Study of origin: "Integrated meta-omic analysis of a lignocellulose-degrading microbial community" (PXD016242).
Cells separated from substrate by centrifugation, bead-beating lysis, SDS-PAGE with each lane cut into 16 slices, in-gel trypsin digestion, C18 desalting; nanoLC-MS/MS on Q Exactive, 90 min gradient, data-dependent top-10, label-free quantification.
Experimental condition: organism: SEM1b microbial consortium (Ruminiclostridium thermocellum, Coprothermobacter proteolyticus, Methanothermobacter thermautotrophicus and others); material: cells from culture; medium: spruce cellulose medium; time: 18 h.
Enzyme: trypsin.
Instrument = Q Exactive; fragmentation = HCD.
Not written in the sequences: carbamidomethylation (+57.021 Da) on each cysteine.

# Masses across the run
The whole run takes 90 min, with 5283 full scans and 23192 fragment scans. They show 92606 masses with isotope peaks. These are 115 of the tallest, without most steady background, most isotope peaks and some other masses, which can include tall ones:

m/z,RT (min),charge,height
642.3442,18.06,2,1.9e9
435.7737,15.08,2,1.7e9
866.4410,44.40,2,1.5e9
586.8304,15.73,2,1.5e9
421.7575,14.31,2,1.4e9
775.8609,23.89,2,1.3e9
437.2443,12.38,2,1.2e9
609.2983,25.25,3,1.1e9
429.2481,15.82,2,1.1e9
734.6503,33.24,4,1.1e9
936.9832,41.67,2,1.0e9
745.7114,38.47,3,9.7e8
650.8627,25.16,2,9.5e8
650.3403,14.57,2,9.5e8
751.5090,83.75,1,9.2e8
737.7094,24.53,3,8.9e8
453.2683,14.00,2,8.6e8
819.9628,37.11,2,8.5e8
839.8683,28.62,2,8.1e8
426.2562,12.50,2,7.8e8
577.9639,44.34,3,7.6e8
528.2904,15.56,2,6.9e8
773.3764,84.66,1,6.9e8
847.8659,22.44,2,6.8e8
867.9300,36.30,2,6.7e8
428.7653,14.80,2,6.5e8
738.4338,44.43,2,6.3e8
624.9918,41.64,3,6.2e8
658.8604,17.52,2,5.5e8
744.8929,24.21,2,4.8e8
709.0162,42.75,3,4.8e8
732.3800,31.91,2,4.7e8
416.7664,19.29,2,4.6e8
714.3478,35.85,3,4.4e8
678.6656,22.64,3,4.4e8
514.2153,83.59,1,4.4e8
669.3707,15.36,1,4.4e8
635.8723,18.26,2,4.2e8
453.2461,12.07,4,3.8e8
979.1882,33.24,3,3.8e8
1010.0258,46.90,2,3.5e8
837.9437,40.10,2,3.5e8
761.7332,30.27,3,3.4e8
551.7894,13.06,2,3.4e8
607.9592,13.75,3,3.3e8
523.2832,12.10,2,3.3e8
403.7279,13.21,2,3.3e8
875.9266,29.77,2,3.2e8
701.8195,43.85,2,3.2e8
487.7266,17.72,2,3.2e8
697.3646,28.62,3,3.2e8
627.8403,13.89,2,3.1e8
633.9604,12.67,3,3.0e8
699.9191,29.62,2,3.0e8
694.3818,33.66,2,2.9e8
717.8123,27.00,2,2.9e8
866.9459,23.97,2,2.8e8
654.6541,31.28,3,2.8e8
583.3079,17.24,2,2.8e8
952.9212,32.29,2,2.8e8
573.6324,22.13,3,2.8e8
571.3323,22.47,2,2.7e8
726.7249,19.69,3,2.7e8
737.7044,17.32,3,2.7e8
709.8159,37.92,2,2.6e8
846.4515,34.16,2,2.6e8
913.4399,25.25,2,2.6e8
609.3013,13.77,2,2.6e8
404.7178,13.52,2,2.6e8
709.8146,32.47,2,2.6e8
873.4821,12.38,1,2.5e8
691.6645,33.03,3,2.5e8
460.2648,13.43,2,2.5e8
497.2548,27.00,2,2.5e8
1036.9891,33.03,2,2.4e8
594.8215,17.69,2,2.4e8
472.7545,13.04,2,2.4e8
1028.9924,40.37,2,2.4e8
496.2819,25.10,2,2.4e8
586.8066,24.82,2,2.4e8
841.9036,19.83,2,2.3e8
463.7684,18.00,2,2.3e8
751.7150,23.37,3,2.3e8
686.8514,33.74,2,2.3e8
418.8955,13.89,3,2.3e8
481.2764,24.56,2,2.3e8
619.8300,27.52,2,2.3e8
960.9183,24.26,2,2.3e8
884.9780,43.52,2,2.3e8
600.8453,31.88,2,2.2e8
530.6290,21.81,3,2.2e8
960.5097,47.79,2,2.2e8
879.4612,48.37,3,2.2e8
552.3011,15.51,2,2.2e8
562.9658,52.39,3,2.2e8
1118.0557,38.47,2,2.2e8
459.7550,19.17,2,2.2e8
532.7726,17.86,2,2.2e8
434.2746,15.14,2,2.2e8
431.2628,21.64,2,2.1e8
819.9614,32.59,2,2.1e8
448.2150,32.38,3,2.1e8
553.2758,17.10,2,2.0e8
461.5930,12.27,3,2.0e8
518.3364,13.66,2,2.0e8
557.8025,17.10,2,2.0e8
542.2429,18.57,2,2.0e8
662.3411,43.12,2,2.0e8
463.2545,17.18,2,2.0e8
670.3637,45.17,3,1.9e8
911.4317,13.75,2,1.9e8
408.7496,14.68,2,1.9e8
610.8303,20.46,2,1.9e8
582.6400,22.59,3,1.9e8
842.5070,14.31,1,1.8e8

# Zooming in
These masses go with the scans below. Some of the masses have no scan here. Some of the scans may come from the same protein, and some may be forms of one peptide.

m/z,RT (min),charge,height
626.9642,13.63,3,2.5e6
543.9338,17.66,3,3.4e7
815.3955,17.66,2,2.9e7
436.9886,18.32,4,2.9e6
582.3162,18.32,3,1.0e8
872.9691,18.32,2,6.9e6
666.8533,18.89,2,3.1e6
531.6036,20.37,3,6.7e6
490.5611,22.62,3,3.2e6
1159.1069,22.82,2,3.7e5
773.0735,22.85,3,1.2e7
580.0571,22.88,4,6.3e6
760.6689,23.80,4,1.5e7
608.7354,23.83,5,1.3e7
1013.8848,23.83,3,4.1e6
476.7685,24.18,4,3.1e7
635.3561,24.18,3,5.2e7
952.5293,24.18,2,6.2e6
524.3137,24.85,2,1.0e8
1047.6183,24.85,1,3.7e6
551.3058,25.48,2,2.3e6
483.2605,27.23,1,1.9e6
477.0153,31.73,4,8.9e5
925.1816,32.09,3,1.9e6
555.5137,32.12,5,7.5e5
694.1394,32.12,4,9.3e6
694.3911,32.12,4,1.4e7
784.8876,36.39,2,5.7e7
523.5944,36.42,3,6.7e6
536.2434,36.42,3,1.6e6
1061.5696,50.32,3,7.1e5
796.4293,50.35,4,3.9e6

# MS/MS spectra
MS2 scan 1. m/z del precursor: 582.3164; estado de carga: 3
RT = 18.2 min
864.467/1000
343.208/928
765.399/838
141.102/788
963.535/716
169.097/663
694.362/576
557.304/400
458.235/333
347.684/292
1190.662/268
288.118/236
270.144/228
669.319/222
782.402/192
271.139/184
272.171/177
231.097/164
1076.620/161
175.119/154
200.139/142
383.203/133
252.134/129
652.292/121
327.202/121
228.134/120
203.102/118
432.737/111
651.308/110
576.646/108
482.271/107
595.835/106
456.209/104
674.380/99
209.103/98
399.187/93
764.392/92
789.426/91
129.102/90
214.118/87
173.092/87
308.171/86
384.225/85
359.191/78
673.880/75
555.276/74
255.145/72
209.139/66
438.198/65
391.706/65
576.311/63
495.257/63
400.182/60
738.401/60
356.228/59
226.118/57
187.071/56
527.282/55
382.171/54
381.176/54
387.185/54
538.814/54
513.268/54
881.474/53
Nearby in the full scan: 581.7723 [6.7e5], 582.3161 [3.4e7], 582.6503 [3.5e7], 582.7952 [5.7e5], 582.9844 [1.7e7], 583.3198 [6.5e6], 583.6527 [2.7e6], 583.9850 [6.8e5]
Rank 1: PATEGVNIVVAHVDAPR (0.99)
Source protein: M18 family aminopeptidase (lap, B5Y7J5, Coprothermobacter proteolyticus)
Peak labels:
175.119,y_1
272.171,y_2
343.208,y_3
458.235,y_4
557.304,y_5
694.362,y_6
347.684,y_6(2+)
765.399,y_7
383.203,y_7(2+)
864.467,y_8
432.737,y_8(2+)
963.535,y_9
482.271,y_9(2+)
1076.620,y_10
538.814,y_10(2+)
1190.662,y_11
595.835,y_11(2+)
673.880,y_13(2+)
738.401,y_14(2+)
169.097,b_2
270.144,b_3
399.187,b_4
456.209,b_5
555.276,b_6
669.319,b_7
782.402,b_8
881.474,b_9
255.145,y_2-NH3
252.134,b_3-H2O
381.176,b_4-H2O
438.198,b_5-H2O
651.308,b_7-H2O
652.292,b_7-NH3
764.392,b_8-H2O
141.102,a_2
527.282,a_6
576.311,parent-H2O(3+)
576.646,parent-NH3(3+)
173.092,int(AT)
187.071,int(EG)
200.139,int(NI-CO)
203.102,int(TE-CO)
209.103,int(AH)
214.118,int(VN)
228.134,int(NI)
231.097,int(TE)
271.139,int(GVN)
288.118,int(TEG)
308.171,int(VAH)
327.202,int(VNI)
384.225,int(GVNI)
387.185,int(TEGV)
400.182,int(EGVN)
674.380,y_13(2+) 13C

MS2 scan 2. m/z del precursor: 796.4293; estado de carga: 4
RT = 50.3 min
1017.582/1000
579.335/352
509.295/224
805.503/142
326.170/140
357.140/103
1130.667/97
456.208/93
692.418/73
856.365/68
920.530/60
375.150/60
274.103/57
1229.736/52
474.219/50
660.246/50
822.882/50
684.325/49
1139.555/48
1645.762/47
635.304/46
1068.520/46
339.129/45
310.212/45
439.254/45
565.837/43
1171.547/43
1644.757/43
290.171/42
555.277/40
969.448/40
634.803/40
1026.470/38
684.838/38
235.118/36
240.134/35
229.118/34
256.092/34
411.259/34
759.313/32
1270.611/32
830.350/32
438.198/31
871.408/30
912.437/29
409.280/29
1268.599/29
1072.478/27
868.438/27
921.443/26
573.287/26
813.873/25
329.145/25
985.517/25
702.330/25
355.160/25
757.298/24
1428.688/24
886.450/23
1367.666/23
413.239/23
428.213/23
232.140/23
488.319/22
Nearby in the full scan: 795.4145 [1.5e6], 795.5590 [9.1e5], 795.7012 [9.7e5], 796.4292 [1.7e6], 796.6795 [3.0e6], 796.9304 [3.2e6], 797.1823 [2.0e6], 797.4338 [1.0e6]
Rank 1: TDGTVVEIAVGDKDEDPVLVIPDILPHLGR (0.99)
Source protein: M18 family aminopeptidase (lap, B5Y7J5, Coprothermobacter proteolyticus)
Peak labels:
232.140,y_2
579.335,y_5
290.171,y_5(2+)
692.418,y_6
805.503,y_7
920.530,y_8
1017.582,y_9
509.295,y_9(2+)
1130.667,y_10
565.837,y_10(2+)
1229.736,y_11
274.103,b_3
375.150,b_4
474.219,b_5
573.287,b_6
702.330,b_7
886.450,b_9
985.517,b_10
1644.757,b_16
822.882,b_16(2+)
871.408,b_17(2+)
256.092,b_3-H2O
357.140,b_4-H2O
456.208,b_5-H2O
555.277,b_6-H2O
684.325,b_7-H2O
868.438,b_9-H2O
1139.555,b_12-H2O
813.873,b_16-H2O(2+)
912.437,b_18-NH3(2+)
229.118,int(VE)
235.118,int(PH)
310.212,int(PVL)
326.170,int(IPD)
409.280,int(PVLV)
413.239,int(VEIA)
439.254,int(IPDI)
1645.762,b_16 13C

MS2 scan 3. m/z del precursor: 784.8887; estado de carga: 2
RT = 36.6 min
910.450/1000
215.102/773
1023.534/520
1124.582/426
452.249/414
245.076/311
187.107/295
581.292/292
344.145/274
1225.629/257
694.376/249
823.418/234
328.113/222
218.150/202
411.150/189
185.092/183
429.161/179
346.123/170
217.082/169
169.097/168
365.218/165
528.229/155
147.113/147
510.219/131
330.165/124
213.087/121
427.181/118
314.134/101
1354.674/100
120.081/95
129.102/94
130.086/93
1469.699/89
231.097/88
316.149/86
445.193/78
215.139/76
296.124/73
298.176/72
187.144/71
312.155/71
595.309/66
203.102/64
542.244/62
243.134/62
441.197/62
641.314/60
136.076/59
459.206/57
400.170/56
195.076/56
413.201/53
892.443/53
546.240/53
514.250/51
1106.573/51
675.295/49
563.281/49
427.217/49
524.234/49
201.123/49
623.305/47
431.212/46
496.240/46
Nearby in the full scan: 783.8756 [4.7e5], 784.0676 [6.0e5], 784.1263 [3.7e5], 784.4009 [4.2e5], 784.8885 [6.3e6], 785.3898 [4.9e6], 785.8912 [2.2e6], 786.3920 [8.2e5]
Rank 1: VDETTLSEIESFAK (0.99)
Source protein: M18 family aminopeptidase (lap, B5Y7J5, Coprothermobacter proteolyticus)
Peak labels:
147.113,y_1
218.150,y_2
365.218,y_3
452.249,y_4
581.292,y_5
694.376,y_6
823.418,y_7
910.450,y_8
1023.534,y_9
1124.582,y_10
1225.629,y_11
1354.674,y_12
1469.699,y_13
215.102,b_2
344.145,b_3
445.193,b_4
546.240,b_5
129.102,y_1-H2O
130.086,y_1-NH3
201.123,y_2-NH3
563.281,y_5-H2O
892.443,y_8-H2O
1106.573,y_10-H2O
427.181,b_4-H2O
528.229,b_5-H2O
641.314,b_6-H2O
187.107,a_2
316.149,a_3
185.092,int(TT-H2O)
187.144,int(TL-CO)
203.102,int(TT)
213.087,int(ET-H2O)
215.139,int(TL)
217.082,int(SE)
231.097,int(ET)
243.134,int(EI)
245.076,int(DE)
312.155,int(LSE-H2O)
328.113,int(DET-H2O)
330.165,int(LSE)
346.123,int(DET)
431.212,int(TLSE)
459.206,int(SEIE)
120.081,imm F

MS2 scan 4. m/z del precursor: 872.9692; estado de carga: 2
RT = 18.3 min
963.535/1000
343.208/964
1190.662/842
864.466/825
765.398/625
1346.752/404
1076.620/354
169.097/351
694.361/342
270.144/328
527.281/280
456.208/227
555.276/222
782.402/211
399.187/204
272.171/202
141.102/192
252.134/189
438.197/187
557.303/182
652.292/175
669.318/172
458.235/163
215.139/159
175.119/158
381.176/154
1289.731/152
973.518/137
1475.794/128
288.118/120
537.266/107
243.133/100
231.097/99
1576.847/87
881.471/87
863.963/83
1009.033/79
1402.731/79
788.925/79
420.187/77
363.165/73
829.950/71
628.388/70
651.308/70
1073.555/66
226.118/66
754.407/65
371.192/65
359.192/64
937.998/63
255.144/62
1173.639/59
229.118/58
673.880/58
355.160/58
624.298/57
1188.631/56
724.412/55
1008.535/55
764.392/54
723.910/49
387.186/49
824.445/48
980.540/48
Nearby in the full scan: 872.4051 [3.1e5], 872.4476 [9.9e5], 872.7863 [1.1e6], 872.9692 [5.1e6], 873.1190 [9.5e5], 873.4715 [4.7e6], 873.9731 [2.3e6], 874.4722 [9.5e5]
Same neutral mass as scan 1, at another charge and at about the same time. The peaks in common include that scan's y_5, y_6, y_7, y_8, y_9, y_10, y_11 and y_13(2+).
Rank 1: PATEGVNIVVAHVDAPR (0.99)
Source protein: M18 family aminopeptidase (lap, B5Y7J5, Coprothermobacter proteolyticus)
Peak labels:
175.119,y_1
272.171,y_2
343.208,y_3
458.235,y_4
557.303,y_5
694.361,y_6
765.398,y_7
864.466,y_8
963.535,y_9
1076.620,y_10
1190.662,y_11
1289.731,y_12
1346.752,y_13
673.880,y_13(2+)
1475.794,y_14
1576.847,y_15
788.925,y_15(2+)
824.445,y_16(2+)
169.097,b_2
270.144,b_3
399.187,b_4
456.208,b_5
555.276,b_6
669.318,b_7
782.402,b_8
881.471,b_9
980.540,b_10
1188.631,b_12
1402.731,b_14
255.144,y_2-NH3
1173.639,y_11-NH3
252.134,b_3-H2O
381.176,b_4-H2O
438.197,b_5-H2O
537.266,b_6-H2O
651.308,b_7-H2O
652.292,b_7-NH3
764.392,b_8-H2O
141.102,a_2
371.192,a_4
527.281,a_6
754.407,a_8
863.963,parent-H2O(2+)
231.097,int(TE)
288.118,int(TEG)
387.186,int(TEGV)

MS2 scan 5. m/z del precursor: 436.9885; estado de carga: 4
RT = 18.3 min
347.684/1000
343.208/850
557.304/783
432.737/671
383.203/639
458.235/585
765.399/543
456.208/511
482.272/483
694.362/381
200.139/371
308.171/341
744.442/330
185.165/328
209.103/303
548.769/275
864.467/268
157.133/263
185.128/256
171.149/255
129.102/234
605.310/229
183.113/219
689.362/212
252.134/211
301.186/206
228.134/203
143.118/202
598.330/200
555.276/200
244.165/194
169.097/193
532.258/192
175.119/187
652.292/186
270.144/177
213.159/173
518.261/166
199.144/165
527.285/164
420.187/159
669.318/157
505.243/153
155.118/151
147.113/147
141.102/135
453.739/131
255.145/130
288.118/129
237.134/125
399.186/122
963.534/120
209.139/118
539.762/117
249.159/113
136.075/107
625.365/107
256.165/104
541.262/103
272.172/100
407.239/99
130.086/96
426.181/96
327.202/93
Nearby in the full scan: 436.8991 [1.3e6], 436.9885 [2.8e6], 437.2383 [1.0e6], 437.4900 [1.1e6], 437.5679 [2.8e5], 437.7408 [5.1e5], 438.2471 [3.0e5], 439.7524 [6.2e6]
Same neutral mass as scan 4, at another charge and at about the same time. Shared peaks include scan 4's y_2, y_3, y_4, y_5, y_6, y_7, y_8 and y_9.
Rank 1: PATEGVNIVVAHVDAPR (0.99)
Source protein: M18 family aminopeptidase (lap, B5Y7J5, Coprothermobacter proteolyticus)
Peak labels:
175.119,y_1
272.172,y_2
343.208,y_3
458.235,y_4
557.304,y_5
694.362,y_6
347.684,y_6(2+)
765.399,y_7
383.203,y_7(2+)
864.467,y_8
432.737,y_8(2+)
963.534,y_9
482.272,y_9(2+)
169.097,b_2
270.144,b_3
399.186,b_4
456.208,b_5
555.276,b_6
669.318,b_7
255.145,y_2-NH3
252.134,b_3-H2O
652.292,b_7-NH3
141.102,a_2
527.285,a_6
171.149,int(VV-CO)
185.165,int(IV-CO)
199.144,int(VV)
200.139,int(NI-CO)
209.103,int(AH)
209.139,int(HV-CO)
213.159,int(IV)
228.134,int(NI)
237.134,int(HV)
288.118,int(TEG)
308.171,int(VAH)
327.202,int(VNI)
407.239,int(VVAH)

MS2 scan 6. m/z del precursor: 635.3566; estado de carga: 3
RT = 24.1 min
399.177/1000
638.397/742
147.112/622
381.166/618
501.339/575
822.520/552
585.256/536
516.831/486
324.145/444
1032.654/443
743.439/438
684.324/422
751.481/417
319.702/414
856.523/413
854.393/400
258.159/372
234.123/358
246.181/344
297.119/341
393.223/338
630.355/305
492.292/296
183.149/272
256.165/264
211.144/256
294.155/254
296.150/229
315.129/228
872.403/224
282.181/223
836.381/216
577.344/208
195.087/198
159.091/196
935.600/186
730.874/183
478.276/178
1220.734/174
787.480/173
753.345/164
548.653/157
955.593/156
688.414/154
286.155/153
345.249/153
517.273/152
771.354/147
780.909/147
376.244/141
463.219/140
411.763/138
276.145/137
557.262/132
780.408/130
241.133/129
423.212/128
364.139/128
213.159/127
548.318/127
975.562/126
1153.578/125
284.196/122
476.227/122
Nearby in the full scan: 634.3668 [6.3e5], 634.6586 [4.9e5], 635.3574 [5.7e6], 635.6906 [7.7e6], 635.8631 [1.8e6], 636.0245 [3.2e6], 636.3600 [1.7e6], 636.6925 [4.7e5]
Rank 1: NFHWVSTPLALHGVVVK (0.99)
Source protein: M18 family aminopeptidase (lap, B5Y7J5, Coprothermobacter proteolyticus)
Peak labels:
147.112,y_1
246.181,y_2
345.249,y_3
501.339,y_5
638.397,y_6
319.702,y_6(2+)
751.481,y_7
376.244,y_7(2+)
822.520,y_8
411.763,y_8(2+)
935.600,y_9
1032.654,y_10
516.831,y_10(2+)
1220.734,y_12
548.318,y_15(3+)
399.177,b_3
585.256,b_4
684.324,b_5
771.354,b_6
872.403,b_7
1153.578,b_10
730.874,b_13(2+)
780.408,b_14(2+)
381.166,b_3-H2O
753.345,b_6-H2O
854.393,b_7-H2O
476.227,b_8-H2O(2+)
234.123,a_2
557.262,a_4
183.149,int(PL-CO)
195.087,int(HG)
211.144,int(PL)
256.165,int(GVV)
258.159,int(WV-CO)
282.181,int(PLA)
286.155,int(WV)
294.155,int(HGV)
296.150,int(HW-CO)
324.145,int(HW)
393.223,int(HGVV)
423.212,int(HWV)
159.091,imm W
548.653,y_15(3+) 13C
780.909,b_14(2+) 13C
Probable co-eluting peptide: EGQVLLLENVR (2+, m/z 635.36): b_3 315.129, y_4 517.273, y_5 630.355, y_6 743.439, y_7 856.523, y_8 955.593

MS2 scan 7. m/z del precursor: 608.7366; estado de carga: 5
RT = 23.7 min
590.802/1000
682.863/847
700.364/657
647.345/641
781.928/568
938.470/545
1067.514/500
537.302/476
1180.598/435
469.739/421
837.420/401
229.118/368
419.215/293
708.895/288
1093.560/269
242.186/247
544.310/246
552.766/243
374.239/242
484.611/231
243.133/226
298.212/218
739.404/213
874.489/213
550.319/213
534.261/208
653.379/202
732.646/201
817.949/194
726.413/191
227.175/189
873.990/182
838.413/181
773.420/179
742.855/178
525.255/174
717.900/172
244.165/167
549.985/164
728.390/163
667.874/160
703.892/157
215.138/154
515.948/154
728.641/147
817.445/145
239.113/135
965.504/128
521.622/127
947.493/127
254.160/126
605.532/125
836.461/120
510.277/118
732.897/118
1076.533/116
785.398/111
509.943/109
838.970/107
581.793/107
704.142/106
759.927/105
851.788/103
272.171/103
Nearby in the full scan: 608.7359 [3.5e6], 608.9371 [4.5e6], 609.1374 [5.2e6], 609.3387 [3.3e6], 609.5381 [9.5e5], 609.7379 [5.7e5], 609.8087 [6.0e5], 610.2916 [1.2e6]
Rank 1: LDLKPRPLKEDEQIAILETHYYGGIK (0.99)
Source protein: M18 family aminopeptidase (lap, B5Y7J5, Coprothermobacter proteolyticus)
Peak labels:
374.239,y_4
537.302,y_5
700.364,y_6
837.420,y_7
419.215,y_7(2+)
938.470,y_8
469.739,y_8(2+)
1067.514,y_9
534.261,y_9(2+)
1180.598,y_10
590.802,y_10(2+)
647.345,y_11(2+)
682.863,y_12(2+)
739.404,y_13(2+)
229.118,b_2
653.379,b_11(2+)
717.900,b_12(2+)
781.928,b_13(2+)
521.622,b_13(3+)
873.990,b_15(2+)
242.186,y_2-H2O
525.255,y_9-H2O(2+)
581.793,y_10-H2O(2+)
550.319,b_5-NH3
708.895,b_12-H2O(2+)
773.420,b_13-NH3(2+)
215.138,int(LE-CO)
227.175,int(IL)
239.113,int(TH)
243.133,int(LE)
254.160,int(PR)
298.212,int(IAI)
874.489,b_15(2+) 13C

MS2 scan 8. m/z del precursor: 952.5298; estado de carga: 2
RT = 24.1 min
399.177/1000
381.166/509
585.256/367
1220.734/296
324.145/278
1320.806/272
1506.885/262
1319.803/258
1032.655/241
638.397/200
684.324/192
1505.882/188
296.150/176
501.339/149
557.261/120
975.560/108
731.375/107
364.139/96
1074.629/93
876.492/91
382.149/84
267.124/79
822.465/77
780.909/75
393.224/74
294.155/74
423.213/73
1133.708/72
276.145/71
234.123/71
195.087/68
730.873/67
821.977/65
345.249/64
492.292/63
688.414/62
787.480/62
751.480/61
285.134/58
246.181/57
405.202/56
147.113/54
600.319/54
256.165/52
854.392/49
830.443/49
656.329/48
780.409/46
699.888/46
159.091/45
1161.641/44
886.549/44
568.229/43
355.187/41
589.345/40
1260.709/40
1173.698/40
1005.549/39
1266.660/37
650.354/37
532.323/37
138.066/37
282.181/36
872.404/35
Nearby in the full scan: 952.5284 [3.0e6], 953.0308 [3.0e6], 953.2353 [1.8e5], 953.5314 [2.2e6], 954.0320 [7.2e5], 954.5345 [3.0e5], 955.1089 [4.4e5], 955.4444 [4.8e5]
The same neutral mass as scan 6, in a different charge state and at about the same time. Shared peaks include that scan's y_1, y_2, y_3, y_5, y_6, y_7, y_10 and y_12.
Rank 1: NFHWVSTPLALHGVVVK (0.99)
Source protein: M18 family aminopeptidase (lap, B5Y7J5, Coprothermobacter proteolyticus)
Peak labels:
147.113,y_1
246.181,y_2
345.249,y_3
501.339,y_5
638.397,y_6
751.480,y_7
1032.655,y_10
1133.708,y_11
1220.734,y_12
1319.803,y_13
1505.882,y_14
821.977,y_15(2+)
399.177,b_3
585.256,b_4
684.324,b_5
872.404,b_7
1266.660,b_11
730.873,b_13(2+)
780.409,b_14(2+)
381.166,b_3-H2O
382.149,b_3-NH3
568.229,b_4-NH3
854.392,b_7-H2O
234.123,a_2
557.261,a_4
656.329,a_5
195.087,int(HG)
256.165,int(GVV)
282.181,int(PLA)
285.134,int(FH)
294.155,int(HGV)
296.150,int(HW-CO)
324.145,int(HW)
393.224,int(HGVV)
423.213,int(HWV)
532.323,int(PLALH)
589.345,int(PLALHG)
159.091,imm W
731.375,b_13(2+) 13C
780.909,b_14(2+) 13C
1320.806,y_13 13C
1506.885,y_14 13C

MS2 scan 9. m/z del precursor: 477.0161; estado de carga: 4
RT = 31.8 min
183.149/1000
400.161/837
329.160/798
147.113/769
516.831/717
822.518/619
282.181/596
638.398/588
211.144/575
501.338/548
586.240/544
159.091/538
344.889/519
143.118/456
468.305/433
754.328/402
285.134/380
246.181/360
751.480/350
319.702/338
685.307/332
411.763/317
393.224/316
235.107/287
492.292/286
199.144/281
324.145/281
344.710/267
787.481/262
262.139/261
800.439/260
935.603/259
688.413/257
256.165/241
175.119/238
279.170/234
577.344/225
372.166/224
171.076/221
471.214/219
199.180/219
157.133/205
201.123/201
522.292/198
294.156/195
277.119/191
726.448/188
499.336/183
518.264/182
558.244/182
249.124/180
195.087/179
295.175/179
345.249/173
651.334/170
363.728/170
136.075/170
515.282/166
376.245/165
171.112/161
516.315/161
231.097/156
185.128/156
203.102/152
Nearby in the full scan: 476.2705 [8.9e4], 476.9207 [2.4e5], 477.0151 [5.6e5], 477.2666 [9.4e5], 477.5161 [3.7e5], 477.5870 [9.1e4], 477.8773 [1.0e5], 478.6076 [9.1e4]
Against scan 6, the neutral mass is about 0.99 Da heavier. Recurring here: scan 6's y_6, y_6(2+), y_7, y_7(2+), y_8, y_8(2+), y_9 and y_10(2+). Shifted by that mass: scan 6's b_3 to 400.161, b_4 to 586.240, b_5 to 685.307.
Rank 1: N(deam)FHWVSTPLALHGVVVK (0.95)
Source protein: M18 family aminopeptidase (lap, B5Y7J5, Coprothermobacter proteolyticus)
Peak labels:
147.113,y_1
246.181,y_2
345.249,y_3
501.338,y_5
638.398,y_6
319.702,y_6(2+)
751.480,y_7
376.245,y_7(2+)
822.518,y_8
411.763,y_8(2+)
935.603,y_9
468.305,y_9(2+)
516.831,y_10(2+)
344.889,y_10(3+)
400.161,b_3
586.240,b_4
685.307,b_5
754.328,b_6-H2O
235.107,a_2
372.166,a_3
558.244,a_4
157.133,int(LA-CO)
183.149,int(PL-CO)
185.128,int(LA)
195.087,int(HG)
199.144,int(VV)
211.144,int(PL)
256.165,int(GVV)
282.181,int(PLA)
285.134,int(FH)
294.156,int(HGV)
324.145,int(HW)
393.224,int(HGVV)
471.214,int(FHW)
159.091,imm W

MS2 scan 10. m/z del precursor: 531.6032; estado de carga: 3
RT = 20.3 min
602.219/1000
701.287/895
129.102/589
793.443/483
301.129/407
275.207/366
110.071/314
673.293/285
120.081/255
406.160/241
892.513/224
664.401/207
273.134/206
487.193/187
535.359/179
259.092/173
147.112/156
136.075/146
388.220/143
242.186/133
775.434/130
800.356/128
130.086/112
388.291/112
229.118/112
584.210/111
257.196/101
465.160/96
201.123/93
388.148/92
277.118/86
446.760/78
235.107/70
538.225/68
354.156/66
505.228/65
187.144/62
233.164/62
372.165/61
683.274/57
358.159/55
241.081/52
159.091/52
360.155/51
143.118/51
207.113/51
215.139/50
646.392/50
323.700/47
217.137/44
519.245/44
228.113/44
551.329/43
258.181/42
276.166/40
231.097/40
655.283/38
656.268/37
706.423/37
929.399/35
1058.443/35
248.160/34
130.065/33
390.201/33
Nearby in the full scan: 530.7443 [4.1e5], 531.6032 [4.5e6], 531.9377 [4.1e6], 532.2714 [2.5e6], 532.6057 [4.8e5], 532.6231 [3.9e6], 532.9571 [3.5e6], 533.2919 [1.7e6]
Rank 1: not identified

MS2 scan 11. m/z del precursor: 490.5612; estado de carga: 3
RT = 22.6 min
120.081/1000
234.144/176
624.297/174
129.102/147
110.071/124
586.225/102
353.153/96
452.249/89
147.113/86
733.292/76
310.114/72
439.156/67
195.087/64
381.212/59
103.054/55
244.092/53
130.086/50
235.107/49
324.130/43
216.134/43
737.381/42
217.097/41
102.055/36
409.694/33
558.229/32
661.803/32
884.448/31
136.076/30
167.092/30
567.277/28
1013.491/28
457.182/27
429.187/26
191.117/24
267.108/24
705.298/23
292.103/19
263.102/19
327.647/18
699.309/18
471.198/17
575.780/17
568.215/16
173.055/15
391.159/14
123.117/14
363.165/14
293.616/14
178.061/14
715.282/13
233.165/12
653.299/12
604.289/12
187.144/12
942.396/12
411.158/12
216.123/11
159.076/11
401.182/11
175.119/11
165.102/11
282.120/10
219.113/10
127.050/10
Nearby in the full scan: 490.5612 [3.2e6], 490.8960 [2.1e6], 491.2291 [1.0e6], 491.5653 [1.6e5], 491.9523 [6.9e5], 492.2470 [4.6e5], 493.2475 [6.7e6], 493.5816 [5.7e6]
Rank 1: no reliable match

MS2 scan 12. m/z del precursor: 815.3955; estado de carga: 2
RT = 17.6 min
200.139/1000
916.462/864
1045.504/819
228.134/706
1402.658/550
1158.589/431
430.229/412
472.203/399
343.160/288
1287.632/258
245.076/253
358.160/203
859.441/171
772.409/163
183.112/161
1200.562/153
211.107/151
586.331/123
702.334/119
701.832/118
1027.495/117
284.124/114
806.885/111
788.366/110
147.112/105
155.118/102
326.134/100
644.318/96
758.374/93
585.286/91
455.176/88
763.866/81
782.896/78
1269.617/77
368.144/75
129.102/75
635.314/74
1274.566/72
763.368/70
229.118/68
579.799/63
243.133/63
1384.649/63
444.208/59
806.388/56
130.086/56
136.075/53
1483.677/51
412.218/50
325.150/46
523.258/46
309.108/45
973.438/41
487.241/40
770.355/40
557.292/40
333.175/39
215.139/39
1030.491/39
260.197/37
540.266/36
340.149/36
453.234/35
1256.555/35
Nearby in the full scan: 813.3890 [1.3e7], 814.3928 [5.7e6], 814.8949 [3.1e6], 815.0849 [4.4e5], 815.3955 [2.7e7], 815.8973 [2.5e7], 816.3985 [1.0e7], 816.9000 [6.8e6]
Rank 1: NLDELEGSWRPGEK (0.99)
Source protein: M18 family aminopeptidase (lap, B5Y7J5, Coprothermobacter proteolyticus)
Peak labels:
147.112,y_1
333.175,y_3
430.229,y_4
586.331,y_5
772.409,y_6
859.441,y_7
916.462,y_8
1045.504,y_9
523.258,y_9(2+)
1158.589,y_10
579.799,y_10(2+)
1287.632,y_11
644.318,y_11(2+)
1402.658,y_12
701.832,y_12(2+)
758.374,y_13(2+)
228.134,b_2
343.160,b_3
472.203,b_4
585.286,b_5
1200.562,b_10
1483.677,b_13
129.102,y_1-H2O
130.086,y_1-NH3
412.218,y_4-H2O
1027.495,y_9-H2O
1269.617,y_11-H2O
635.314,y_11-H2O(2+)
1384.649,y_12-H2O
211.107,b_2-NH3
325.150,b_3-H2O
326.134,b_3-NH3
455.176,b_4-NH3
200.139,a_2
444.208,a_4
557.292,a_5
806.388,parent-H2O(2+)
806.885,parent-NH3(2+)
215.139,int(EL-CO)
229.118,int(LD)
243.133,int(EL)
245.076,int(DE)
284.124,int(PGE)
340.149,int(LDE-H2O)
358.160,int(LDE)
487.241,int(GSWR)
702.334,y_12(2+) 13C

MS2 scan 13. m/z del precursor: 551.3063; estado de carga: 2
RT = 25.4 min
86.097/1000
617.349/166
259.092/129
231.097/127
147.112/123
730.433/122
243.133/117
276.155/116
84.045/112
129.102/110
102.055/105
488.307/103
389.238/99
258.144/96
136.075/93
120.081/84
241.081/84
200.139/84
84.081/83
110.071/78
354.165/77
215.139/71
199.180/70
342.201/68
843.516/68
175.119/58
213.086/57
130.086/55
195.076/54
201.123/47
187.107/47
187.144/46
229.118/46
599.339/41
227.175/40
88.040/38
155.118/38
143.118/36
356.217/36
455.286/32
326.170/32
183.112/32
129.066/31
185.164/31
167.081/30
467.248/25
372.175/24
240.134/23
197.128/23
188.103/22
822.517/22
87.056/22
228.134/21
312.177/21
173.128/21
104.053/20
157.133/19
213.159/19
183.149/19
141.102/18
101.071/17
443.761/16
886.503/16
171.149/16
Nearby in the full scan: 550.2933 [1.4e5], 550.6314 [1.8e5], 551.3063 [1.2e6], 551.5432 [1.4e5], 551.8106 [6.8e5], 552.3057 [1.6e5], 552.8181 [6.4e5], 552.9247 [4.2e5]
Rank 1: EEIIEDILK (0.99)
Source protein: SH3 domain-containing protein (SAMN05660923_02747, A0A1H3DTX7, Tepidimicrobium xylanilyticum)
Peak labels:
147.112,y_1
488.307,y_4
617.349,y_5
730.433,y_6
843.516,y_7
259.092,b_2
372.175,b_3
129.102,y_1-H2O
130.086,y_1-NH3
599.339,y_5-H2O
241.081,b_2-H2O
354.165,b_3-H2O
467.248,b_4-H2O
102.055,a_1
231.097,a_2
199.180,int(II-CO)
201.123,int(DI-CO)
215.139,int(EI-CO)
227.175,int(II)
229.118,int(DI)
243.133,int(EI)
342.201,int(DIL)
356.217,int(EII)
84.045,imm E-H2O
84.081,imm K-NH3
86.097,imm L/I
88.040,imm D

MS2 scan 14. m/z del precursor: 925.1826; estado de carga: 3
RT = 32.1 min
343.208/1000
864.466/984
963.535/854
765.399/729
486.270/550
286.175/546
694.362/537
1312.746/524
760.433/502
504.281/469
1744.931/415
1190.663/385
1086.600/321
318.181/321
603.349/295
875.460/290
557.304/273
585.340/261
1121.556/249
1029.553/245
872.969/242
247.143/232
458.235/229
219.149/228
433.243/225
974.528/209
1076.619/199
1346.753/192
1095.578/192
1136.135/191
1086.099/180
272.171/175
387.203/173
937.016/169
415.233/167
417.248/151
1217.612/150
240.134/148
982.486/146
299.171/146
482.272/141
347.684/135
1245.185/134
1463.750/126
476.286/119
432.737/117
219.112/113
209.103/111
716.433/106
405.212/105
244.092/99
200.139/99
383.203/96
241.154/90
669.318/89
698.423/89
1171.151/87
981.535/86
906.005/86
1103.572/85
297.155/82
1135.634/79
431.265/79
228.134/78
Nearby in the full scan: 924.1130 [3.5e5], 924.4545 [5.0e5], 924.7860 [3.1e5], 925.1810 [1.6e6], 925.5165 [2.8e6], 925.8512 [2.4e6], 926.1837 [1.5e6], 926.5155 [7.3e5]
Compared with scan 1, the neutral mass is about 1028.60 Da heavier. Recurring here: scan 1's y_7, y_7(2+), y_8, y_8(2+), y_9, y_9(2+), y_10 and y_11.
Rank 1: SVVFAVLGQKPATEGVNIVVAHVDAPR (0.99)
Source protein: M18 family aminopeptidase (lap, B5Y7J5, Coprothermobacter proteolyticus)
Peak labels:
272.171,y_2
343.208,y_3
458.235,y_4
557.304,y_5
694.362,y_6
347.684,y_6(2+)
765.399,y_7
383.203,y_7(2+)
864.466,y_8
432.737,y_8(2+)
963.535,y_9
482.272,y_9(2+)
1076.619,y_10
1190.663,y_11
1346.753,y_13
1744.931,y_17
872.969,y_17(2+)
937.016,y_18(2+)
1029.553,y_20(2+)
1086.099,y_21(2+)
1135.634,y_22(2+)
1171.151,y_23(2+)
286.175,b_3
433.243,b_4
504.281,b_5
603.349,b_6
716.433,b_7
906.005,b_18(2+)
415.233,b_4-H2O
486.270,b_5-H2O
585.340,b_6-H2O
698.423,b_7-H2O
476.286,a_5
200.139,int(NI-CO)
209.103,int(AH)
219.112,int(FA)
219.149,int(VF-CO)
228.134,int(NI)
247.143,int(VF)
299.171,int(LGQ)
318.181,int(VFA)
417.248,int(VVFA)
431.265,int(FAVL)
1086.600,y_21(2+) 13C
1136.135,y_22(2+) 13C

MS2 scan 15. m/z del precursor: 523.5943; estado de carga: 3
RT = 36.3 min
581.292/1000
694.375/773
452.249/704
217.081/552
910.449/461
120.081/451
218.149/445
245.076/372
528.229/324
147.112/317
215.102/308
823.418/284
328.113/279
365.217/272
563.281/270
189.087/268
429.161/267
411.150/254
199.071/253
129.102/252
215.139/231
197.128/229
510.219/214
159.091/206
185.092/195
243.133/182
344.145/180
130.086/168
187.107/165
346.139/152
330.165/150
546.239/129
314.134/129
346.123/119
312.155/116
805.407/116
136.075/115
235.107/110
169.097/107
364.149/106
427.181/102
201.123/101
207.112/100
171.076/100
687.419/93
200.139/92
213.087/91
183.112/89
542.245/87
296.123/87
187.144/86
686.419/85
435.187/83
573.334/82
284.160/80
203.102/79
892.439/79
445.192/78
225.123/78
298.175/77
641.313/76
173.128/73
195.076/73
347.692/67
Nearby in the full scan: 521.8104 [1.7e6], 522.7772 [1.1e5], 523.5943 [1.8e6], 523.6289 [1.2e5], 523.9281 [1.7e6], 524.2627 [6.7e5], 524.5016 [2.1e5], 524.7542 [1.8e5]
Same neutral mass as scan 3, at another charge and at about the same time. The peaks in common include scan 3's y_1, y_2, y_3, y_4, y_5, y_6, y_7 and y_8.
Rank 1: VDETTLSEIESFAK (0.99)
Source protein: M18 family aminopeptidase (lap, B5Y7J5, Coprothermobacter proteolyticus)
Peak labels:
147.112,y_1
218.149,y_2
365.217,y_3
183.112,y_3(2+)
452.249,y_4
581.292,y_5
694.375,y_6
347.692,y_6(2+)
823.418,y_7
910.449,y_8
215.102,b_2
344.145,b_3
445.192,b_4
546.239,b_5
129.102,y_1-H2O
130.086,y_1-NH3
200.139,y_2-H2O
201.123,y_2-NH3
563.281,y_5-H2O
805.407,y_7-H2O
892.439,y_8-H2O
427.181,b_4-H2O
528.229,b_5-H2O
641.313,b_6-H2O
187.107,a_2
185.092,int(TT-H2O)
187.144,int(TL-CO)
189.087,int(SE-CO)
197.128,int(TL-H2O)
199.071,int(SE-H2O)
203.102,int(TT)
207.112,int(SF-CO)
215.139,int(TL)
217.081,int(SE)
225.123,int(EI-H2O)
235.107,int(SF)
243.133,int(EI)
245.076,int(DE)
312.155,int(LSE-H2O)
328.113,int(DET-H2O)
330.165,int(LSE)
346.123,int(DET)
346.139,int(ESF-H2O)
364.149,int(ESF)
435.187,int(ESFA)
120.081,imm F

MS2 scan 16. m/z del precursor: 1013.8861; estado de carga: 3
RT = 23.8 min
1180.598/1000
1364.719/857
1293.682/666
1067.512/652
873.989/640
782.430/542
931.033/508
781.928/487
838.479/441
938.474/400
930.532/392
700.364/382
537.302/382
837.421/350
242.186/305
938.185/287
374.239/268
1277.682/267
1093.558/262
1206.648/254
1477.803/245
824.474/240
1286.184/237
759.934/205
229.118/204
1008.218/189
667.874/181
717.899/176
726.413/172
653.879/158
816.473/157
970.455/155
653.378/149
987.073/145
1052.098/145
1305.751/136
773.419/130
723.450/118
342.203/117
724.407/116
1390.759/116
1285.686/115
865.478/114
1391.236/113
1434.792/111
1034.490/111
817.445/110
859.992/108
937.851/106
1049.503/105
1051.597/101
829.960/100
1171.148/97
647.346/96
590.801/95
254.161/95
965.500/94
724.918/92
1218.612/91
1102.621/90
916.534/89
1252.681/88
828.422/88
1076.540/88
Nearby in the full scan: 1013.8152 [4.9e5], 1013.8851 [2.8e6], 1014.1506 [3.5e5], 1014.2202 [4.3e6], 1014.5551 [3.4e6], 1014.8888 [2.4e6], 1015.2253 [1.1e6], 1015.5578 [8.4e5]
Same neutral mass as scan 7, at another charge and at about the same time. Recurring here: that scan's y_5, y_6, y_7, y_8, y_9, y_10, y_10(2+) and y_11(2+).
Rank 1: LDLKPRPLKEDEQIAILETHYYGGIK (0.99)
Source protein: M18 family aminopeptidase (lap, B5Y7J5, Coprothermobacter proteolyticus)
Peak labels:
374.239,y_4
537.302,y_5
700.364,y_6
837.421,y_7
938.474,y_8
1067.512,y_9
1180.598,y_10
590.801,y_10(2+)
1293.682,y_11
647.346,y_11(2+)
1364.719,y_12
1477.803,y_13
1285.686,y_22(2+)
937.851,y_24(3+)
229.118,b_2
342.203,b_3
723.450,b_6
1305.751,b_11
653.378,b_11(2+)
1434.792,b_12
717.899,b_12(2+)
781.928,b_13(2+)
838.479,b_14(2+)
873.989,b_15(2+)
930.532,b_16(2+)
987.073,b_17(2+)
1051.597,b_18(2+)
242.186,y_2-H2O
1049.503,y_9-H2O
773.419,b_13-NH3(2+)
829.960,b_14-NH3(2+)
865.478,b_15-NH3(2+)
1008.218,parent-NH3(3+)
254.161,int(PR)
653.879,b_11(2+) 13C
782.430,b_13(2+) 13C
931.033,b_16(2+) 13C
938.185,y_24(3+) 13C
1052.098,b_18(2+) 13C
1286.184,y_22(2+) 13C

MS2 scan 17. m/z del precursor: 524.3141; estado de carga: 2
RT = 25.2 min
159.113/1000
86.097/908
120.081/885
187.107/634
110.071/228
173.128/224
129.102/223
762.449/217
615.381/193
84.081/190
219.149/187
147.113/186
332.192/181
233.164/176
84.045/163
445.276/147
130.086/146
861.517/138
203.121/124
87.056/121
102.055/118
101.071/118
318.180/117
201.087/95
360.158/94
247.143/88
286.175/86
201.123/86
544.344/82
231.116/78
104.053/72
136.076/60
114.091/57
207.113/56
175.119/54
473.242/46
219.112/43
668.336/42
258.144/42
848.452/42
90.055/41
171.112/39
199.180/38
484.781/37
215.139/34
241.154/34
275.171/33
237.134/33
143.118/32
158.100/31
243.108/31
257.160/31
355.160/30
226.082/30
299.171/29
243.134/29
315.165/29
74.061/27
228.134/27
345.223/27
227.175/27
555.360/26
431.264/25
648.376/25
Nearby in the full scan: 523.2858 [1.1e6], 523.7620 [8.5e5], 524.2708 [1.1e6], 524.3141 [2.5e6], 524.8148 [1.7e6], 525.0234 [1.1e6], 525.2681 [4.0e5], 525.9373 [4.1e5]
Rank 1: SVVFAVLGQK (0.99)
Source protein: M18 family aminopeptidase (lap, B5Y7J5, Coprothermobacter proteolyticus)
Peak labels:
147.113,y_1
275.171,y_2
332.192,y_3
445.276,y_4
544.344,y_5
615.381,y_6
762.449,y_7
861.517,y_8
431.264,y_8(2+)
187.107,b_2
286.175,b_3
129.102,y_1-H2O
130.086,y_1-NH3
257.160,y_2-H2O
258.144,y_2-NH3
315.165,y_3-NH3
159.113,a_2
143.118,int(AV-CO)
171.112,int(AV)
219.112,int(FA)
219.149,int(VF-CO)
247.143,int(VF)
299.171,int(LGQ)
318.180,int(VFA)
84.045,imm Q-NH3
84.081,imm K-NH3
86.097,imm L/I
101.071,imm Q
120.081,imm F

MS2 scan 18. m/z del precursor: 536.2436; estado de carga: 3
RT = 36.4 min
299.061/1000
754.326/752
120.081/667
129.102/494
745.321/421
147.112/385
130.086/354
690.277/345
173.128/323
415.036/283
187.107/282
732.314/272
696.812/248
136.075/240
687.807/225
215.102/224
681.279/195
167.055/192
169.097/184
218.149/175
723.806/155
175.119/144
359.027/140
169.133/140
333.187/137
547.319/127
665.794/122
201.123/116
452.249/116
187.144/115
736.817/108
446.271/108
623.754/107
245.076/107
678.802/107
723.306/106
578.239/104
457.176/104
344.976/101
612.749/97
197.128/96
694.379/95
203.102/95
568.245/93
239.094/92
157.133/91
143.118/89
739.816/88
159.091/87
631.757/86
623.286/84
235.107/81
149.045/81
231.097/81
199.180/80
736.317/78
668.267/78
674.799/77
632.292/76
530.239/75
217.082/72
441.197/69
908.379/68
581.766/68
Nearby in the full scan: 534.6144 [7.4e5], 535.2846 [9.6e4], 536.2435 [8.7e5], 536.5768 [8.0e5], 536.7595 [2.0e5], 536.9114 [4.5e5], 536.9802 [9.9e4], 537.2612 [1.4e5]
Relative to scan 3, this peptide measures about 37.95 Da heavier. Recurring here: that scan's b_2, y_1, y_2, y_4 and y_6.
Rank 1: VDETTLSEIESFAK plus a calcium ion in place of two protons (+37.947 Da), site not determined (0.90)
Source protein: M18 family aminopeptidase (lap, B5Y7J5, Coprothermobacter proteolyticus)
Peak labels:
147.112,y_1
218.149,y_2
452.249,y_4
694.379,y_6
581.766,y_10(2+)
632.292,y_11(2+)
696.812,y_12(2+)
754.326,y_13(2+)
215.102,b_2
129.102,y_1-H2O
130.086,y_1-NH3
201.123,y_2-NH3
623.286,y_11-H2O(2+)
687.807,y_12-H2O(2+)
745.321,y_13-H2O(2+)
187.107,a_2
530.239,parent-H2O(3+)
120.081,imm F

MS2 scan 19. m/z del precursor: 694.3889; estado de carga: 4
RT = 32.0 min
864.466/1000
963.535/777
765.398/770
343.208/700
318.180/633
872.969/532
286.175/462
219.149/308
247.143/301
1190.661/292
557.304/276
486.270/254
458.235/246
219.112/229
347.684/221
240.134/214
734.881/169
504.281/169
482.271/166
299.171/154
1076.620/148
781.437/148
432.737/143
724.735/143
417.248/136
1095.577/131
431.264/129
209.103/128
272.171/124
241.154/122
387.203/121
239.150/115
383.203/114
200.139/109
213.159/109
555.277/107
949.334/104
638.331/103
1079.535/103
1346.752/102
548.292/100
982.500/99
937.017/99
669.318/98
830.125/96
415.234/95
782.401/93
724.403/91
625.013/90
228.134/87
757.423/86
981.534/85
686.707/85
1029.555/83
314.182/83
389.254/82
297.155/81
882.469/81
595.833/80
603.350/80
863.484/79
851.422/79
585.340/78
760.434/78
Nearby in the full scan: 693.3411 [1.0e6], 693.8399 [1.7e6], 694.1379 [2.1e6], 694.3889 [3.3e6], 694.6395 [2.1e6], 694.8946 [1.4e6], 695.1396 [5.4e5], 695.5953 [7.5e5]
Rank 1: SVVFAVLGQKPATEGVNIVVAHVDAPR as its M+1 isotope (0.98)
Source protein: M18 family aminopeptidase (lap, B5Y7J5, Coprothermobacter proteolyticus)
Peak labels:
272.171,y_2
343.208,y_3
458.235,y_4
557.304,y_5
347.684,y_6(2+)
765.398,y_7
383.203,y_7(2+)
864.466,y_8
432.737,y_8(2+)
963.535,y_9
482.271,y_9(2+)
1076.620,y_10
1190.661,y_11
595.833,y_11(2+)
1346.752,y_13
872.969,y_17(2+)
937.017,y_18(2+)
625.013,y_18(3+)
1029.555,y_20(2+)
686.707,y_20(3+)
724.403,y_21(3+)
757.423,y_22(3+)
830.125,y_24(3+)
286.175,b_3
504.281,b_5
603.350,b_6
415.234,b_4-H2O
486.270,b_5-H2O
585.340,b_6-H2O
200.139,int(NI-CO)
209.103,int(AH)
213.159,int(VL)
219.112,int(FA)
219.149,int(VF-CO)
228.134,int(NI)
247.143,int(VF)
299.171,int(LGQ)
314.182,int(GQK)
318.180,int(VFA)
417.248,int(VVFA)
431.264,int(FAVL)
555.277,int(PATEGV)
724.735,y_21(3+) 13C

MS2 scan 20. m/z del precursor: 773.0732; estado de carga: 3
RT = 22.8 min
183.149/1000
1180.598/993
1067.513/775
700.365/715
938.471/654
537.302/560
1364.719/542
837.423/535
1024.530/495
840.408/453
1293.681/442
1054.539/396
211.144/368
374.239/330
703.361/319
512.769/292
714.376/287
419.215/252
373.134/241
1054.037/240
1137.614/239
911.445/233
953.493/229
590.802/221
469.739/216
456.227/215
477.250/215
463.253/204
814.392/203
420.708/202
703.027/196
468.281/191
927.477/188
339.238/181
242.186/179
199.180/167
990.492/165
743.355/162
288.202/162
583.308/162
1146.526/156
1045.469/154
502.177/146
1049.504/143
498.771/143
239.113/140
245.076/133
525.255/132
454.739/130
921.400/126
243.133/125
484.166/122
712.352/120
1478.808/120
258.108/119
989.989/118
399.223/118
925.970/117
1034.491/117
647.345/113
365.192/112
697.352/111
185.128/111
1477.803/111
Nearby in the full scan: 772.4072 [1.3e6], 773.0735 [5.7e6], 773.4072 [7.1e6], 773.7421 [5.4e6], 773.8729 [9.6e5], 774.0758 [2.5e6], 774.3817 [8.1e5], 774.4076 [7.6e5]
Against scan 16, this peptide measures about 722.44 Da lighter. The peaks in common include scan 16's y_8, y_9, y_10, y_10(2+), y_11, y_11(2+), y_12 and y_13. Moved by the same mass, divided by the ion's charge: scan 16's b_11 to 583.308 (b_5 here), b_12 to 712.352 (b_6 here), b_13(2+) to 420.708 (b_7(2+) here), b_14(2+) to 477.250 (b_8(2+) here), b_15(2+) to 512.769 (b_9(2+) here).
Rank 1: PLKEDEQIAILETHYYGGIK (0.99)
Source protein: M18 family aminopeptidase (lap, B5Y7J5, Coprothermobacter proteolyticus)
Peak labels:
374.239,y_4
537.302,y_5
700.365,y_6
837.423,y_7
419.215,y_7(2+)
938.471,y_8
469.739,y_8(2+)
1067.513,y_9
1180.598,y_10
590.802,y_10(2+)
1293.681,y_11
647.345,y_11(2+)
1364.719,y_12
1477.803,y_13
989.989,y_17(2+)
1054.037,y_18(2+)
703.027,y_18(3+)
211.144,b_2
339.238,b_3
468.281,b_4
583.308,b_5
712.352,b_6
840.408,b_7
420.708,b_7(2+)
953.493,b_8
477.250,b_8(2+)
1024.530,b_9
512.769,b_9(2+)
1137.614,b_10
242.186,y_2-H2O
1049.504,y_9-H2O
525.255,y_9-H2O(2+)
183.149,a_2
185.128,int(IA)
239.113,int(TH)
243.133,int(LE)
245.076,int(ED)
258.108,int(EQ)
373.134,int(DEQ)
502.177,int(EDEQ)
703.361,y_18(3+) 13C
990.492,y_17(2+) 13C
1054.539,y_18(2+) 13C
1478.808,y_13 13C

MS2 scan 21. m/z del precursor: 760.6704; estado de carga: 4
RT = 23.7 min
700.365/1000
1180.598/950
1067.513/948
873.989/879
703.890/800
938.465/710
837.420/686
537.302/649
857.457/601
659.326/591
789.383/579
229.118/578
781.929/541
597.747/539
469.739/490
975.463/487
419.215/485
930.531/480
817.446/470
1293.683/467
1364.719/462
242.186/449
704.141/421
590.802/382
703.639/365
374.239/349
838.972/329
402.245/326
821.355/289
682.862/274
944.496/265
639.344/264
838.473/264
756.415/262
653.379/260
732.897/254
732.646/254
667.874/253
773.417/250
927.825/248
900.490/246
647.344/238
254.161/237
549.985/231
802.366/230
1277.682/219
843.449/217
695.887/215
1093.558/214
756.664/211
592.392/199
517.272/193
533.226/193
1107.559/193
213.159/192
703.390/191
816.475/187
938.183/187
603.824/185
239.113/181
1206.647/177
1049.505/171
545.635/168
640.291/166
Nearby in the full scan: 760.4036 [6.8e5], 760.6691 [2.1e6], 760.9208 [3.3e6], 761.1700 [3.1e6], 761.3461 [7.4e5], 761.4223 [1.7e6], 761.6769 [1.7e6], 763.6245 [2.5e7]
Same neutral mass as scan 7, at another charge and at about the same time. The peaks in common include scan 7's y_7(2+), y_8, y_8(2+), y_9, y_10, y_10(2+), y_11(2+) and y_12(2+).
Rank 1: LDLKPRPLKEDEQIAILETHYYGGIK (0.99)
Source protein: M18 family aminopeptidase (lap, B5Y7J5, Coprothermobacter proteolyticus)
Peak labels:
374.239,y_4
537.302,y_5
700.365,y_6
837.420,y_7
419.215,y_7(2+)
938.465,y_8
469.739,y_8(2+)
1067.513,y_9
1180.598,y_10
590.802,y_10(2+)
1293.683,y_11
647.344,y_11(2+)
1364.719,y_12
682.862,y_12(2+)
857.457,y_22(3+)
703.639,y_24(4+)
229.118,b_2
653.379,b_11(2+)
781.929,b_13(2+)
838.473,b_14(2+)
873.989,b_15(2+)
930.531,b_16(2+)
242.186,y_2-H2O
1049.505,y_9-H2O
402.245,b_7-NH3(2+)
773.417,b_13-NH3(2+)
756.415,parent-NH3(4+)
239.113,int(TH)
254.161,int(PR)
592.392,int(PRPLK)
703.890,y_24(4+) 13C
704.141,y_24(4+) 13C2
756.664,parent-NH3(4+) 13C
838.972,b_14(2+) 13C

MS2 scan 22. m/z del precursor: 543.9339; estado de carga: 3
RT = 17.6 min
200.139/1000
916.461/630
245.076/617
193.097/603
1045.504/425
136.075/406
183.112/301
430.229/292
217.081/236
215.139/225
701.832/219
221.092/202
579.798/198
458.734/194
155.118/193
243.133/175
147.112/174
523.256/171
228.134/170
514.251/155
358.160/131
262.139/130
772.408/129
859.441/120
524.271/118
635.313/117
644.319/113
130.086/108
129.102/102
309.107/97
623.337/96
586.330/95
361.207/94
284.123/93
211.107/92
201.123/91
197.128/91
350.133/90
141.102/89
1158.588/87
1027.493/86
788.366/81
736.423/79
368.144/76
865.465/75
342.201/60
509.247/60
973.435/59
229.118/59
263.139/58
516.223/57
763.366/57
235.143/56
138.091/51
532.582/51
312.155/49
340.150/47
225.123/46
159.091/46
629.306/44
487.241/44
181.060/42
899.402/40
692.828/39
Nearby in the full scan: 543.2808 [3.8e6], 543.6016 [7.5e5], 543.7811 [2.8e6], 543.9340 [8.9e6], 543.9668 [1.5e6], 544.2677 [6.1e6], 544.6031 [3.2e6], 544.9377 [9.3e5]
The same neutral mass as scan 12, at another charge and at about the same time. Recurring here: scan 12's y_7, y_8, y_9, y_9(2+), y_10, y_10(2+), y_11(2+) and y_12(2+).
Rank 1: NLDELEGSWRPGEK (0.99)
Source protein: M18 family aminopeptidase (lap, B5Y7J5, Coprothermobacter proteolyticus)
Peak labels:
147.112,y_1
430.229,y_4
586.330,y_5
772.408,y_6
859.441,y_7
916.461,y_8
458.734,y_8(2+)
1045.504,y_9
523.256,y_9(2+)
1158.588,y_10
579.798,y_10(2+)
644.319,y_11(2+)
701.832,y_12(2+)
228.134,b_2
129.102,y_1-H2O
130.086,y_1-NH3
1027.493,y_9-H2O
514.251,y_9-H2O(2+)
635.313,y_11-H2O(2+)
692.828,y_12-H2O(2+)
211.107,b_2-NH3
200.139,a_2
201.123,int(LD-CO)
215.139,int(EL-CO)
217.081,int(DE-CO)
225.123,int(EL-H2O)
229.118,int(LD)
243.133,int(EL)
245.076,int(DE)
284.123,int(PGE)
340.150,int(LDE-H2O)
358.160,int(LDE)
487.241,int(GSWR)
159.091,imm W

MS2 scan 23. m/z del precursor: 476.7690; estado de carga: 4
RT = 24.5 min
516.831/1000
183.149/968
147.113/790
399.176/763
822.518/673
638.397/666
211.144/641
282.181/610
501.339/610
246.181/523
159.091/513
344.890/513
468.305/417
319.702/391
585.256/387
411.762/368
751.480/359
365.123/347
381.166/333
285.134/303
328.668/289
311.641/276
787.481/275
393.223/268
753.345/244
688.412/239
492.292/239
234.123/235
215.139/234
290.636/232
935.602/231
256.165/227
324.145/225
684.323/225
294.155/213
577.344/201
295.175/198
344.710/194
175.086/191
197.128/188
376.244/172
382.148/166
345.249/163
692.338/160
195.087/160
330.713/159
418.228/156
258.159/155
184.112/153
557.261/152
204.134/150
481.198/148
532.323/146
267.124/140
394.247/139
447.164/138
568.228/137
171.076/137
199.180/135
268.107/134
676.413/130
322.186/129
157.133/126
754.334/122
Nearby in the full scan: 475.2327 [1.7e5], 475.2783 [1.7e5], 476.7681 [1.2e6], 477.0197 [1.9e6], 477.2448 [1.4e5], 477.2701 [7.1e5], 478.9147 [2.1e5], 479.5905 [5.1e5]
Same neutral mass as scan 6, in a different charge state and at about the same time. Recurring here: scan 6's y_6, y_6(2+), y_7, y_7(2+), y_8, y_8(2+), y_9 and y_10(2+).
Rank 1: NFHWVSTPLALHGVVVK (0.99)
Source protein: M18 family aminopeptidase (lap, B5Y7J5, Coprothermobacter proteolyticus)
Peak labels:
147.113,y_1
246.181,y_2
345.249,y_3
501.339,y_5
638.397,y_6
319.702,y_6(2+)
751.480,y_7
376.244,y_7(2+)
822.518,y_8
411.762,y_8(2+)
935.602,y_9
468.305,y_9(2+)
516.831,y_10(2+)
344.890,y_10(3+)
399.176,b_3
585.256,b_4
684.323,b_5
381.166,b_3-H2O
382.148,b_3-NH3
568.228,b_4-NH3
753.345,b_6-H2O
754.334,b_6-NH3
234.123,a_2
557.261,a_4
183.149,int(PL-CO)
195.087,int(HG)
211.144,int(PL)
256.165,int(GVV)
282.181,int(PLA)
285.134,int(FH)
294.155,int(HGV)
322.186,int(ALH)
324.145,int(HW)
393.223,int(HGVV)
532.323,int(PLALH)
159.091,imm W

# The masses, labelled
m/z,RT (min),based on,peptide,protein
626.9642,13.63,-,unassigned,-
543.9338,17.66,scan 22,NLDELEGSWRPGEK,lap
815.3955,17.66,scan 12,NLDELEGSWRPGEK,lap
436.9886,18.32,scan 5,PATEGVNIVVAHVDAPR,lap
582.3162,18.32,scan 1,PATEGVNIVVAHVDAPR,lap
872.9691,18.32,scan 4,PATEGVNIVVAHVDAPR,lap
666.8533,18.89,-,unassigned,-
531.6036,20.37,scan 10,unassigned,-
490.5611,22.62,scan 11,unassigned,-
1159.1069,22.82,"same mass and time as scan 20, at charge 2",PLKEDEQIAILETHYYGGIK,lap
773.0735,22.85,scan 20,PLKEDEQIAILETHYYGGIK,lap
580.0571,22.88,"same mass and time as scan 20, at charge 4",PLKEDEQIAILETHYYGGIK,lap
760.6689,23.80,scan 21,LDLKPRPLKEDEQIAILETHYYGGIK,lap
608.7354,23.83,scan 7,LDLKPRPLKEDEQIAILETHYYGGIK,lap
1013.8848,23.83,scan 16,LDLKPRPLKEDEQIAILETHYYGGIK,lap
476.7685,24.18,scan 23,NFHWVSTPLALHGVVVK,lap
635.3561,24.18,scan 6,NFHWVSTPLALHGVVVK,lap
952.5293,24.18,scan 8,NFHWVSTPLALHGVVVK,lap
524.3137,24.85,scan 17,SVVFAVLGQK,lap
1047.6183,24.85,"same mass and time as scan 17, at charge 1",SVVFAVLGQK,lap
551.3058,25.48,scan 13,EEIIEDILK,SH3 domain-containing protein (A0A1H3DTX7)
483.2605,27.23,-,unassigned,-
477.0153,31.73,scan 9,N(deam)FHWVSTPLALHGVVVK,lap
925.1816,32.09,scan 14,SVVFAVLGQKPATEGVNIVVAHVDAPR,lap
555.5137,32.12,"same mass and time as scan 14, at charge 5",SVVFAVLGQKPATEGVNIVVAHVDAPR,lap
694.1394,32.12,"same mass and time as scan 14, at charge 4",SVVFAVLGQKPATEGVNIVVAHVDAPR,lap
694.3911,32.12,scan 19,SVVFAVLGQKPATEGVNIVVAHVDAPR as its M+1 isotope,lap
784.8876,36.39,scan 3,VDETTLSEIESFAK,lap
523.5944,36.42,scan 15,VDETTLSEIESFAK,lap
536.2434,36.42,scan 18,"VDETTLSEIESFAK and a calcium ion in place of two protons (+37.947 Da), position not fixed by the fragments",lap
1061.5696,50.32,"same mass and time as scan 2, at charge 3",TDGTVVEIAVGDKDEDPVLVIPDILPHLGR,lap
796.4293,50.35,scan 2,TDGTVVEIAVGDKDEDPVLVIPDILPHLGR,lap

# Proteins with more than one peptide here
- Scans 1, 2, 3, 4, 5, 6, 7, 8, 9, 12, 14, 15, 16, 17, 18, 19, 20, 21, 22 and 23: 9 peptides of M18 family aminopeptidase (lap, B5Y7J5, Coprothermobacter proteolyticus). These scans cover residues 11-24, 54-67 and 76-175 of its 461 residues.